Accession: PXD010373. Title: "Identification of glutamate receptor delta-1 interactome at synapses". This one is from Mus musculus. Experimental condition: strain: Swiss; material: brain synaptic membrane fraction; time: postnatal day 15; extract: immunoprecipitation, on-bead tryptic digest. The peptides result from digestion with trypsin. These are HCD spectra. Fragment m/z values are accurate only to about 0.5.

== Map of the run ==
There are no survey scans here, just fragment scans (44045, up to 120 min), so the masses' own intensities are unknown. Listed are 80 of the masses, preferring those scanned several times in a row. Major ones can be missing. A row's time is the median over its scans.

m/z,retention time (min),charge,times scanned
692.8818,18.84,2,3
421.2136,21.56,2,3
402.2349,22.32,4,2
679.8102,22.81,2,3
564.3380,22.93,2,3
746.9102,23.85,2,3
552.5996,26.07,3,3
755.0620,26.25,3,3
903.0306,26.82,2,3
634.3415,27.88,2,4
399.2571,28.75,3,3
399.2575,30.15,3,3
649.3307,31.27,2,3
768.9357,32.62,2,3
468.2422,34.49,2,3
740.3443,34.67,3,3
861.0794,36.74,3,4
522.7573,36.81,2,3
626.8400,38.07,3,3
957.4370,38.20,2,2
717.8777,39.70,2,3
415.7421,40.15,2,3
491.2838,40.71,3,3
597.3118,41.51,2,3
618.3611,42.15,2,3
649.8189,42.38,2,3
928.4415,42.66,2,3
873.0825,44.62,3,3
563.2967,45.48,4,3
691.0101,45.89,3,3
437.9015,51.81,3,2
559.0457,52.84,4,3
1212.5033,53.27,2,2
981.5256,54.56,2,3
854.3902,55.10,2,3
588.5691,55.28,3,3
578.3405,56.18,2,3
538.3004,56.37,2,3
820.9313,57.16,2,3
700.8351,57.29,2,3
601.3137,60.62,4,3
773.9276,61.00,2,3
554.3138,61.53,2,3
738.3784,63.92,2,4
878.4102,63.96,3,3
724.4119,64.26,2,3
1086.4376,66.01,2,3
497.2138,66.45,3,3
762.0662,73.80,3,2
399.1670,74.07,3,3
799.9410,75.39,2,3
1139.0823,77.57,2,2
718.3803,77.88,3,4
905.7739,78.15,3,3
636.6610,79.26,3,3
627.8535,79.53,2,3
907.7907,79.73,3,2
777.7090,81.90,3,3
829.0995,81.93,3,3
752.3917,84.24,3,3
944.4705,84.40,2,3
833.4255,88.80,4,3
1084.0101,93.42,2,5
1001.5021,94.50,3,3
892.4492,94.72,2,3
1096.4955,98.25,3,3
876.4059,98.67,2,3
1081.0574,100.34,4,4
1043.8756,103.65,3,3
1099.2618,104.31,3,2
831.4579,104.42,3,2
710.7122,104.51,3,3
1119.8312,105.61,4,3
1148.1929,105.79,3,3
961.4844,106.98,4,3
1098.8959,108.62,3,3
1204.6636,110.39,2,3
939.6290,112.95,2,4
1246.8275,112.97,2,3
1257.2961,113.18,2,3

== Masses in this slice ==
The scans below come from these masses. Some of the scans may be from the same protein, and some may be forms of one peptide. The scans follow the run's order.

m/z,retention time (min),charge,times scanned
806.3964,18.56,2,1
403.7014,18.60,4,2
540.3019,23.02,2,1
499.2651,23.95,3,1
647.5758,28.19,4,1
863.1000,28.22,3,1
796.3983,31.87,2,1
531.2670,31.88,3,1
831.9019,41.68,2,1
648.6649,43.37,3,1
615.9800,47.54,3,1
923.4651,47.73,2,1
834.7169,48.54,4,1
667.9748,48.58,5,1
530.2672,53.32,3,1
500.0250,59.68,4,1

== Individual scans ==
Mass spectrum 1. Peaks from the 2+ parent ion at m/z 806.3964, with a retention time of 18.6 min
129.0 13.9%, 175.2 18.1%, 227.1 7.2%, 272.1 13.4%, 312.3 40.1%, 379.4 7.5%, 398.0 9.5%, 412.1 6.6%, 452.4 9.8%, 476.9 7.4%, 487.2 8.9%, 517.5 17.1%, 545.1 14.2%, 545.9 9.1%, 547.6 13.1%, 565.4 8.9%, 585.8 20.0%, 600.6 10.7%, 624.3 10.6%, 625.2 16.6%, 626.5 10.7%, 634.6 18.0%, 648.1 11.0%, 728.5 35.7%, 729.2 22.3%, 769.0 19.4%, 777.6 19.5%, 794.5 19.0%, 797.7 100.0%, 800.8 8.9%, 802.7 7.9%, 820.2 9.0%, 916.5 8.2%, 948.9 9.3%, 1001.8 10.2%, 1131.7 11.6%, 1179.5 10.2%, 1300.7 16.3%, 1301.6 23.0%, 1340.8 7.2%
Ions assigned: {"y1": 175.2, "y2": 312.3, "y11": 1340.8, "y12++": 728.5, "b2": 272.1, "b8": 916.5, "b11": 1300.7, "y4-H2O": 565.4, "a1": 129.0, "precursor-H2O++": 797.7}
Plausible peptides:
#1 RDSLEEGELRDHR (strong, 90%)

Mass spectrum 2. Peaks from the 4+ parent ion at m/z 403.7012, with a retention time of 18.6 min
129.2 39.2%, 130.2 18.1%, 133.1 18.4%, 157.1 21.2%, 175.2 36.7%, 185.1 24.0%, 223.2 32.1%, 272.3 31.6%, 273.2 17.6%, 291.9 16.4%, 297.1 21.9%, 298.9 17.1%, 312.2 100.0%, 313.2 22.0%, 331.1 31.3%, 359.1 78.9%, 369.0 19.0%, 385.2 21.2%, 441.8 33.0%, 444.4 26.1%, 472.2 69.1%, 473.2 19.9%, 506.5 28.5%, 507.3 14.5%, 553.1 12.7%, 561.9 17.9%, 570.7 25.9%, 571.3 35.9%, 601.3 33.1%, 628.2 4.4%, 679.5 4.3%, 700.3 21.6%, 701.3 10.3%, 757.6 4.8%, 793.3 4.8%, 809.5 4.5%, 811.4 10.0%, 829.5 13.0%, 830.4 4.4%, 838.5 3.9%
Same neutral mass as scan 1, at another charge and at about the same time. Shared peaks include that scan's b2, y1 and y2.
Ions assigned: {"y1": 175.2, "y2": 312.2, "y7++": 441.8, "y9++": 570.7, "b2": 272.3, "b3": 359.1, "b4": 472.2, "b5": 601.3, "y5-NH3": 679.5, "y9-H2O++": 561.9, "b7-H2O++": 385.2, "a1": 129.2, "a3": 331.1, "y1-H2O or y2++": 157.1, "y8++ or b9-H2O++": 506.5, "b4 isotope": 473.2}
Plausible peptides:
#1 RDSLEEGELRDHR (very strong, 99%)

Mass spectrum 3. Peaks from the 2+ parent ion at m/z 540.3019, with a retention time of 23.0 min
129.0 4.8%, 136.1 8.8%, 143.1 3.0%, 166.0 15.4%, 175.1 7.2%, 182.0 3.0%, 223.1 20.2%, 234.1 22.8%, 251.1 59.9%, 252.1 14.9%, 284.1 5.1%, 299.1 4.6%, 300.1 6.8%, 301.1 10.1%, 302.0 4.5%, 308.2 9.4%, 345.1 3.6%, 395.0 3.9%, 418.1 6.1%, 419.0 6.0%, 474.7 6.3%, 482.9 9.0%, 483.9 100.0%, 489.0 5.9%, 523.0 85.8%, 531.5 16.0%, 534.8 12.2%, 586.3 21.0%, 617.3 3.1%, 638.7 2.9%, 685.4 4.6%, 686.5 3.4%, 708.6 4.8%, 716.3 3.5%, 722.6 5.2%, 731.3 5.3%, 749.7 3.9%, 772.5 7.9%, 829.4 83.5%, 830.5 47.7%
Ions assigned: {"y1": 175.1, "y5": 586.3, "y6": 685.4, "y7": 772.5, "y8": 829.4, "y9++": 483.9, "b2": 251.1, "b3": 308.2, "b2-NH3": 234.1, "a2": 223.1, "precursor-H2O++": 531.5, "y8 isotope": 830.5}
Plausible peptides:
#1 LHGSVPNLSR (very strong, 99%)

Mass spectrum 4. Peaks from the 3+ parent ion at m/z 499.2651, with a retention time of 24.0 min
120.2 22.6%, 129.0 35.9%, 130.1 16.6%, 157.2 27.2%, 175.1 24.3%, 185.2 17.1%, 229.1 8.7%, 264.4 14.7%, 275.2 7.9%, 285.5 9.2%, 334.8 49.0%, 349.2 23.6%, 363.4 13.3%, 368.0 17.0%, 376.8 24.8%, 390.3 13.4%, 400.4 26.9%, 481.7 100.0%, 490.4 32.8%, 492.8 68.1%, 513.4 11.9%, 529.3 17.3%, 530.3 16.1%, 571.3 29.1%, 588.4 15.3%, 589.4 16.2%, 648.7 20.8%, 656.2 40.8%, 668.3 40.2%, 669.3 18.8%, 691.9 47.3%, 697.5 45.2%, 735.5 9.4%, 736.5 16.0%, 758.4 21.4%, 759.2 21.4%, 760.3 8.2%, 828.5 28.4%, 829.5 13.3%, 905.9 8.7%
Ions assigned: {"y1": 175.1, "y5": 571.3, "y6": 668.3, "y6++": 334.8, "y7++": 400.4, "y11++": 656.2, "y12++": 691.9, "b2": 185.2, "b6": 697.5, "b6++": 349.2, "b7": 828.5, "y6 isotope": 669.3, "b7 isotope": 829.5}
Plausible peptides:
#1 LAQRLDMPSATHR (very strong, 99%)

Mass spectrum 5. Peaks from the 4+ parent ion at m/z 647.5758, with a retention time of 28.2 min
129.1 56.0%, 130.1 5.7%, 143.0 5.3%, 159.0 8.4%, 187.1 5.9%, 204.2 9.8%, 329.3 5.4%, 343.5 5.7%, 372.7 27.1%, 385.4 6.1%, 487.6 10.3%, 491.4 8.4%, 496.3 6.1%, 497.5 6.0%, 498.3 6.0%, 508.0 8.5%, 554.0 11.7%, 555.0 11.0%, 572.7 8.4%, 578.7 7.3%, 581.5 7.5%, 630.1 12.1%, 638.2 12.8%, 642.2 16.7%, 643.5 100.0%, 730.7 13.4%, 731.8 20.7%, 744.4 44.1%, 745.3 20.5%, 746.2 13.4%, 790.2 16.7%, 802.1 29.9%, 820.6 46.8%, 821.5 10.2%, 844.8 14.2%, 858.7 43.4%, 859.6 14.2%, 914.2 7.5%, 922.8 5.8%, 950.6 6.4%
Ions assigned: {"y2": 204.2, "y15++": 790.2, "y23+++": 820.6, "b14++": 802.1, "y1-H2O": 129.1, "y2-NH3": 187.1, "b7++ or y8++": 372.7, "y16+++ or b15+++": 572.7, "y8 or b7": 744.4, "y16++ or b15++": 858.7}
Plausible peptides:
#1 KDVDKGTQHSDMFLLKPAEGGEGK (strong, 90%)

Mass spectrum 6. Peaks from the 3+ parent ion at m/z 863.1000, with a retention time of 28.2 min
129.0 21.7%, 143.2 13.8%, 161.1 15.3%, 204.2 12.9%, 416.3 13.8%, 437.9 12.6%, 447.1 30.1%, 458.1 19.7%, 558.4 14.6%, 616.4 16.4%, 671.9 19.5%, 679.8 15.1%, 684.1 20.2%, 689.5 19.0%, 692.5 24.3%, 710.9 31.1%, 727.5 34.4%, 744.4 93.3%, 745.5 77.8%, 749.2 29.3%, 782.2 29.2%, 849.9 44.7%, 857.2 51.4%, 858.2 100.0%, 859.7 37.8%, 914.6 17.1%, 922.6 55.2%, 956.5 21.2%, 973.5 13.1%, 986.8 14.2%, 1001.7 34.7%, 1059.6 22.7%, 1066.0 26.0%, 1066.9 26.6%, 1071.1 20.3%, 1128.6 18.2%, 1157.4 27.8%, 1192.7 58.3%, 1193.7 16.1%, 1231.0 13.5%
Ions assigned: {"y2": 204.2, "y5": 447.1, "y12+++": 416.3, "y19++": 1001.7, "y20++": 1066.0, "y20+++": 710.9, "y21+++": 749.2, "y22+++": 782.2, "b4": 458.1, "b12++": 671.9, "b19++": 1071.1, "b22++": 1192.7, "y1-H2O": 129.0, "y13-H2O++": 679.8, "y8 or b7": 744.4, "y16++ or b15++": 858.2, "y17++ or b16++": 922.6, "precursor-H2O+++": 857.2}
Plausible peptides:
#1 KDVDKGTQHSDMFLLKPAEGGEGK (strong, 90%)

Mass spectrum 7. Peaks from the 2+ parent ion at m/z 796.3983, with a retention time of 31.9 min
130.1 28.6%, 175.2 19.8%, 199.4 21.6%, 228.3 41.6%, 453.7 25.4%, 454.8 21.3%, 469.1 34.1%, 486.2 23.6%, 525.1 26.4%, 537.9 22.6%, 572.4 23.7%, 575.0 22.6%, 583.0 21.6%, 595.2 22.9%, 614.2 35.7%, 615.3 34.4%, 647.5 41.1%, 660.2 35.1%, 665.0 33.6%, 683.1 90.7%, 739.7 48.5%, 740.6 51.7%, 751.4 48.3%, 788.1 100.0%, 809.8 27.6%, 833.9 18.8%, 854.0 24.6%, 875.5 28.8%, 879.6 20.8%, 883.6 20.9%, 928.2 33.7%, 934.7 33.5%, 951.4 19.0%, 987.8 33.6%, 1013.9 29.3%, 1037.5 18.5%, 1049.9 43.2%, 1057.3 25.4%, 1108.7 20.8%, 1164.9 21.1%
Ions assigned: {"y1": 175.2, "y4": 614.2, "y5": 751.4, "y6": 879.6, "y8": 1049.9, "y9": 1164.9, "y9++": 583.0, "y10++": 647.5, "y11++": 683.1, "b2": 228.3, "a6": 572.4, "b5-H2O or y8++": 525.1}
Plausible peptides:
#1 INAEDGLKHEYFR (very strong, 99%)

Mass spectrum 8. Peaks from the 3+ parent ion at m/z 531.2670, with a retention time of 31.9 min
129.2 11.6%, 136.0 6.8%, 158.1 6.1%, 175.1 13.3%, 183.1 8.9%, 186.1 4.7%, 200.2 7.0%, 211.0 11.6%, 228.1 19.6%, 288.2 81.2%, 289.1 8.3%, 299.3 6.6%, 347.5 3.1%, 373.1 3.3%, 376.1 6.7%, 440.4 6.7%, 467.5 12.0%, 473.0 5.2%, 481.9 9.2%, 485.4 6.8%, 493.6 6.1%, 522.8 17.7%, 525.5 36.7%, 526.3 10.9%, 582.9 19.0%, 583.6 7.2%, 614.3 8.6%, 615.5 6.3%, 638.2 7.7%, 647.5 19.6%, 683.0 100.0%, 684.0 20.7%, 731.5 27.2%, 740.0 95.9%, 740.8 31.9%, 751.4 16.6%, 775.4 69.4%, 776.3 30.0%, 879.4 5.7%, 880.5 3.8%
Same neutral mass as scan 7, at another charge and at about the same time. Shared peaks include scan 7's b2, y1, y4, y5, y6, y9++, y10++ and y11++.
Ions assigned: {"y1": 175.1, "y3": 485.4, "y4": 614.3, "y5": 751.4, "y5++": 376.1, "y6": 879.4, "y6++": 440.4, "y9++": 582.9, "y10++": 647.5, "y11++": 683.0, "y12++": 740.0, "y12+++": 493.6, "b2": 228.1, "b3": 299.3, "y1-NH3": 158.1, "b2-NH3": 211.0, "a2": 200.2, "immonium Y": 136.0, "y6 isotope": 880.5}
Plausible peptides:
#1 INAEDGLKHEYFR (very strong, 99%)

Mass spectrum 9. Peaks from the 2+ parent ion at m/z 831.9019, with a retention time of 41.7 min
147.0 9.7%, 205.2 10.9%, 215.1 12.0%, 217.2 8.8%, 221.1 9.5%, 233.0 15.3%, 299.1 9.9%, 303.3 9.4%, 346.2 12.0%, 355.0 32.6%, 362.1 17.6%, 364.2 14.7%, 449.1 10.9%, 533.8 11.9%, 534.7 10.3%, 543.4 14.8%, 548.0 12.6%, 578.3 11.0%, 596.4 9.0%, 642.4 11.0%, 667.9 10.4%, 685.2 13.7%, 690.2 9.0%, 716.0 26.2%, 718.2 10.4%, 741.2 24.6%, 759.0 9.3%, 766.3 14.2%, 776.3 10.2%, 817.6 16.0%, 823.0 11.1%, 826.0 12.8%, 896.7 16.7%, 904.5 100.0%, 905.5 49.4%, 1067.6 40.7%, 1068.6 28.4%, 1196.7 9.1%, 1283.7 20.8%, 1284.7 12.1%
Ions assigned: {"y1": 147.0, "y2": 303.3, "y7": 904.5, "y8": 1067.6, "y9": 1196.7, "y10": 1283.7, "y10++": 642.4, "y11++": 716.0, "b2": 233.0, "b5": 596.4, "b2-H2O": 215.1, "b3-H2O": 362.1, "b4-H2O": 449.1, "b5-H2O": 578.3, "b6-H2O": 741.2, "a2": 205.2, "b12++ or b6": 759.0, "precursor-H2O++": 823.0, "y7 isotope": 905.5, "y8 isotope": 1068.6, "y10 isotope": 1284.7}
Plausible peptides:
#1 MTFSEYPYNNLRK (very strong, 99%)

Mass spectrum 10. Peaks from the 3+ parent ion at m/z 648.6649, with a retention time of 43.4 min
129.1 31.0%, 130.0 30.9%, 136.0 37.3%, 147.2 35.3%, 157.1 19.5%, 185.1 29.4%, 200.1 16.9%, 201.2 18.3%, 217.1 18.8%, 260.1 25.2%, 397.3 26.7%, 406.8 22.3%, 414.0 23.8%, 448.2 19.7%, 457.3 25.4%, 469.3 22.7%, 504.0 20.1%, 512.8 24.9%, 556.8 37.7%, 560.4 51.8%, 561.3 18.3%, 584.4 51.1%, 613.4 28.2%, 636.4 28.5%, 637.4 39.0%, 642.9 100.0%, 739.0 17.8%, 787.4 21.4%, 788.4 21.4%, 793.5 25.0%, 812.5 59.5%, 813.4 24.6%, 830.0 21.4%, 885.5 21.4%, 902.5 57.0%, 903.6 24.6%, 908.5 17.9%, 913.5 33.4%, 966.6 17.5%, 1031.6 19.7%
Ions assigned: {"y1": 147.2, "y2": 260.1, "y3": 397.3, "y4": 560.4, "y6": 787.4, "y7": 902.5, "y8": 1031.6, "b2": 200.1, "b4": 469.3, "b5": 584.4, "b7": 812.5, "b7++": 406.8, "b8": 913.5, "b8++": 457.3, "b11++": 636.4, "y1-H2O": 129.1, "y7-NH3": 885.5, "b9-H2O++": 512.8, "precursor-H2O+++": 642.9, "immonium Y": 136.0, "y4 isotope": 561.3, "b7 isotope": 813.4, "y7 isotope": 903.6}
Plausible peptides:
#1 AQRIDLDTEDNIYHLK (very strong, 99%)

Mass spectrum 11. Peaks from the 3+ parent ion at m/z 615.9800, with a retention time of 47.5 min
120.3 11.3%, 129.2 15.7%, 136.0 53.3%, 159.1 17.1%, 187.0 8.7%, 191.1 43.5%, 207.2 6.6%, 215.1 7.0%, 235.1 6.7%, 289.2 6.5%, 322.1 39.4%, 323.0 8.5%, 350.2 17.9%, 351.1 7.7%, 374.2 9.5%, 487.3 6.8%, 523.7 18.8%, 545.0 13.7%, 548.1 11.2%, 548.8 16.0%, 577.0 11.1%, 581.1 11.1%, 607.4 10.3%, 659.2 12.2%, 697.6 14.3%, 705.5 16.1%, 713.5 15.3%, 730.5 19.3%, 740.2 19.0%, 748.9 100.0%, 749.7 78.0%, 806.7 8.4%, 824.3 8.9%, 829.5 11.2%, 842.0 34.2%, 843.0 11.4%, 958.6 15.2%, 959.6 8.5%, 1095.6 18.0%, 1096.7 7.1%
Ions assigned: {"y7": 730.5, "y8": 829.5, "y9": 958.6, "y10": 1095.6, "y13++": 705.5, "y14++": 748.9, "y15++": 842.0, "b2": 350.2, "y7-NH3": 713.5, "a2": 322.1, "immonium Y": 136.0, "immonium W": 159.1, "y9 isotope": 959.6, "y10 isotope": 1096.7}
Plausible peptides:
#1 YWSSNIHEVQGAVLSR (very strong, 99%)

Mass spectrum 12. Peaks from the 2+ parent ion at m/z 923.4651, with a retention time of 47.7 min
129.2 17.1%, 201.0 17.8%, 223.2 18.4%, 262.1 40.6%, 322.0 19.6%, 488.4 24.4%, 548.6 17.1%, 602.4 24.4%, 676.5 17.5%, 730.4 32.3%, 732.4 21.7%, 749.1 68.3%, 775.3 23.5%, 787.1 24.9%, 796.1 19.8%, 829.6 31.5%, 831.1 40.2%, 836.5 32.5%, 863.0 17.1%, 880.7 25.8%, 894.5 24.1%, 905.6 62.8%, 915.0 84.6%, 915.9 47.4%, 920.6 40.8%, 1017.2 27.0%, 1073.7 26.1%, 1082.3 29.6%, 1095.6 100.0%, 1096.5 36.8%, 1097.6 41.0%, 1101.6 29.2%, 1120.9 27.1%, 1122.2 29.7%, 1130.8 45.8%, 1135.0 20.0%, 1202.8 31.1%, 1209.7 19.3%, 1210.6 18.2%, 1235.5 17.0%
Same neutral mass as scan 11, in a different charge state and at about the same time. The peaks in common include that scan's y7, y8, y10 and y14++.
Ions assigned: {"y2": 262.1, "y6": 602.4, "y7": 730.4, "y8": 829.6, "y10": 1095.6, "y10++": 548.6, "y14++": 749.1, "b15++": 836.5, "a2": 322.0, "y10 isotope": 1096.5}
Plausible peptides:
#1 YWSSNIHEVQGAVLSR (strong, 90%)

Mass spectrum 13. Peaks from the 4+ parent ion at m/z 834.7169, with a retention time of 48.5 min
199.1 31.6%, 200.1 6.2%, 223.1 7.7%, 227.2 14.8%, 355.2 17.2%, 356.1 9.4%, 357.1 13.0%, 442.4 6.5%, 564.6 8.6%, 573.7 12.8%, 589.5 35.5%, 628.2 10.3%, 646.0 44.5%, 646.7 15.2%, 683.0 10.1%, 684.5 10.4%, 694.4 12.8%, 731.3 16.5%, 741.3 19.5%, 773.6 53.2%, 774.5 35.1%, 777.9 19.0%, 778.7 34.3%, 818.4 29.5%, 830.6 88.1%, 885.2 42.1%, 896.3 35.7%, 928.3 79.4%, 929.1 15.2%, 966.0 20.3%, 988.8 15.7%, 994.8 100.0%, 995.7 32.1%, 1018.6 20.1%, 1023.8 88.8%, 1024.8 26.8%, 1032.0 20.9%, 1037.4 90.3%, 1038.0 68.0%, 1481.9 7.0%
Ions assigned: {"y6": 731.3, "y9": 1018.6, "y10++": 573.7, "y13": 1481.9, "y13++": 741.3, "y16++": 896.3, "y19++": 1023.8, "y19+++": 683.0, "y22+++": 818.4, "y24+++": 885.2, "y27+++": 994.8, "y28+++": 1037.4, "b2": 227.2, "b3": 355.2, "b4": 442.4, "b6": 684.5, "b10++": 589.5, "b11++": 646.0, "b12++": 694.4, "b17++": 928.3, "a2": 199.1, "b14++ or b21+++": 773.6, "y26+++ or y18-H2O++": 966.0}
Plausible peptides:
#1 LLQSLESLHRIPSAPVIPTHQTSVTTERPK (very strong, 99%)

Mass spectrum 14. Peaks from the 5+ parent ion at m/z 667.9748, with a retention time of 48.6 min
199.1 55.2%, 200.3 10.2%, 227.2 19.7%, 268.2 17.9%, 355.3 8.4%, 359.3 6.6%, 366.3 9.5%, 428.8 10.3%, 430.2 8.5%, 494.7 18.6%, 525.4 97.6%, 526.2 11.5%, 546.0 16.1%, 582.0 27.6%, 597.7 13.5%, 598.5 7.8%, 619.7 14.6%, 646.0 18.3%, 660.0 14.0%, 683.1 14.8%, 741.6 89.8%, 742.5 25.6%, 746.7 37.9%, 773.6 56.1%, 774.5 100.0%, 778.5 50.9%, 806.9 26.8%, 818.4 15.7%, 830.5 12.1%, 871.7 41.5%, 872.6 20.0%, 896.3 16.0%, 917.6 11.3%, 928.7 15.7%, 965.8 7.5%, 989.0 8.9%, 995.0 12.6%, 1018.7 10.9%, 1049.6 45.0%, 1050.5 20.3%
Same neutral mass as scan 13, in a different charge state and at about the same time. Shared peaks include that scan's b2, b3, b11++, y9, y13++, y16++, y19+++ and y22+++.
Ions assigned: {"y6++": 366.3, "y7": 830.5, "y8": 917.6, "y9": 1018.7, "y13++": 741.6, "y16++": 896.3, "y16+++": 597.7, "y19+++": 683.1, "y22+++": 818.4, "y26+++": 965.8, "b2": 227.2, "b3": 355.3, "b11++": 646.0, "b16++": 871.7, "a2": 199.1, "b14++ or b21+++": 773.6}
Plausible peptides:
#1 LLQSLESLHRIPSAPVIPTHQTSVTTERPK (strong, 90%)

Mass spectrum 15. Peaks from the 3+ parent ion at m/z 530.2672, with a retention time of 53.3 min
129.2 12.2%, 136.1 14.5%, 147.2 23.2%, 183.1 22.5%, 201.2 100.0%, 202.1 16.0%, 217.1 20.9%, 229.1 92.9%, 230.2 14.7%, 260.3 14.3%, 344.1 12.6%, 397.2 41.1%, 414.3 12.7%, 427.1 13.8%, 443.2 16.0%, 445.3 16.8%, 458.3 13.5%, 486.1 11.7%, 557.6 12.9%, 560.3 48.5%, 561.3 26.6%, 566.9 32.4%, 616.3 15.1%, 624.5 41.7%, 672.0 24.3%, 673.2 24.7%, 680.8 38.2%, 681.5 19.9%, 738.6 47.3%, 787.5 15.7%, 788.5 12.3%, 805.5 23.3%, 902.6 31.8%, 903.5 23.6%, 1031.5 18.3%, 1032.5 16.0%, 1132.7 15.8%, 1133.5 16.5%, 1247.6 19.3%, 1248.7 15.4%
Against scan 10, this peptide measures about 355.19 Da lighter. Recurring here: that scan's y1, y2, y3, y4, y6, y7 and y8. Shifted by that mass: that scan's b5 to 229.1 (b2 here).
Ions assigned: {"y1": 147.2, "y2": 260.3, "y3": 397.2, "y4": 560.3, "y6": 787.5, "y7": 902.6, "y8": 1031.5, "y9": 1132.7, "y9++": 566.9, "y10": 1247.6, "y10++": 624.5, "y11++": 680.8, "y12++": 738.6, "b2": 229.1, "b6++": 344.1, "y1-H2O": 129.2, "y11-H2O++": 672.0, "a2": 201.2, "y7-NH3++ or y7-H2O++": 443.2, "immonium Y": 136.1, "y7 isotope": 903.5, "y10 isotope": 1248.7}
Plausible peptides:
#1 IDLDTEDNIYHLK (very strong, 99%)

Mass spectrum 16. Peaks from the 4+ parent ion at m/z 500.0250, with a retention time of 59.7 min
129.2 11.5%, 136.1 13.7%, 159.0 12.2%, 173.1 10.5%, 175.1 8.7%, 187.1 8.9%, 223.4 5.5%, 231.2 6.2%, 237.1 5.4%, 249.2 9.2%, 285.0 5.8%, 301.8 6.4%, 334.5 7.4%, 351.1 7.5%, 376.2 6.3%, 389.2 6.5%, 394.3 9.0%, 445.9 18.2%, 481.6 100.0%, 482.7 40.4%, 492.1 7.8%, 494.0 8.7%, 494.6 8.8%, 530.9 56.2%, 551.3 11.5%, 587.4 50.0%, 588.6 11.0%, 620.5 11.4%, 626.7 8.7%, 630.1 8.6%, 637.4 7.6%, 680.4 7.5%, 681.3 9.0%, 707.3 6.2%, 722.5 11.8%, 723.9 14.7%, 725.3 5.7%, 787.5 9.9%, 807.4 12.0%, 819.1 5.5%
Ions assigned: {"y1": 175.1, "y6++": 389.2, "y7++": 445.9, "y8++": 481.6, "y9++": 530.9, "y10++": 587.4, "y12++": 680.4, "y13++": 723.9, "b2": 237.1, "b3": 351.1, "b5": 551.3, "b7": 725.3, "b7-H2O": 707.3, "b8-NH3": 807.4}
Plausible peptides:
#1 VHNSLSSVLVALTTERDR (very strong, 99%)

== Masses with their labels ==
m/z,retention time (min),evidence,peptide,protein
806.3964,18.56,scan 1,RDSLEEGELRDHR,Cdk11b
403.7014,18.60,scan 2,RDSLEEGELRDHR,Cdk11b
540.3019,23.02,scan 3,LHGSVPNLSR,Osbpl7
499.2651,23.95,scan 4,LAQRLDMPSATHR,Osbpl7
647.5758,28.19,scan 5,KDVDKGTQHSDMFLLKPAEGGEGK,Klhdc4
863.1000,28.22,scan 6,KDVDKGTQHSDMFLLKPAEGGEGK,Klhdc4
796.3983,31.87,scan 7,INAEDGLKHEYFR,Cdk11b
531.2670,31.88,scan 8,INAEDGLKHEYFR,Cdk11b
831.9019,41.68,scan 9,MTFSEYPYNNLRK,Cdk11b
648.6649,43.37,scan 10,AQRIDLDTEDNIYHLK,Osbpl7
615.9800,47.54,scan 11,YWSSNIHEVQGAVLSR,Osbpl7
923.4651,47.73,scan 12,YWSSNIHEVQGAVLSR,Osbpl7
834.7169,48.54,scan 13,LLQSLESLHRIPSAPVIPTHQTSVTTERPK,Osbpl7
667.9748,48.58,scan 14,LLQSLESLHRIPSAPVIPTHQTSVTTERPK,Osbpl7
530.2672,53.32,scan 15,IDLDTEDNIYHLK,Osbpl7
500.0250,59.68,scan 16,VHNSLSSVLVALTTERDR,Osbpl7

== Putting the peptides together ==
- Scans 1, 2, 7, 8 and 9: 3 peptides of Cyclin-dependent kinase 11B (Cdk11b, P24788). These scans cover residues 45-57, 663-675 and 701-713 of its 784 residues.
- Scans 3, 4, 10, 11, 12, 13, 14, 15 and 16: 7 peptides of Oxysterol-binding protein (Osbpl7, A2A716). These scans cover residues 108-123, 142-154, 209-238, 264-273, 305-322 and 673-688 of its 837 residues.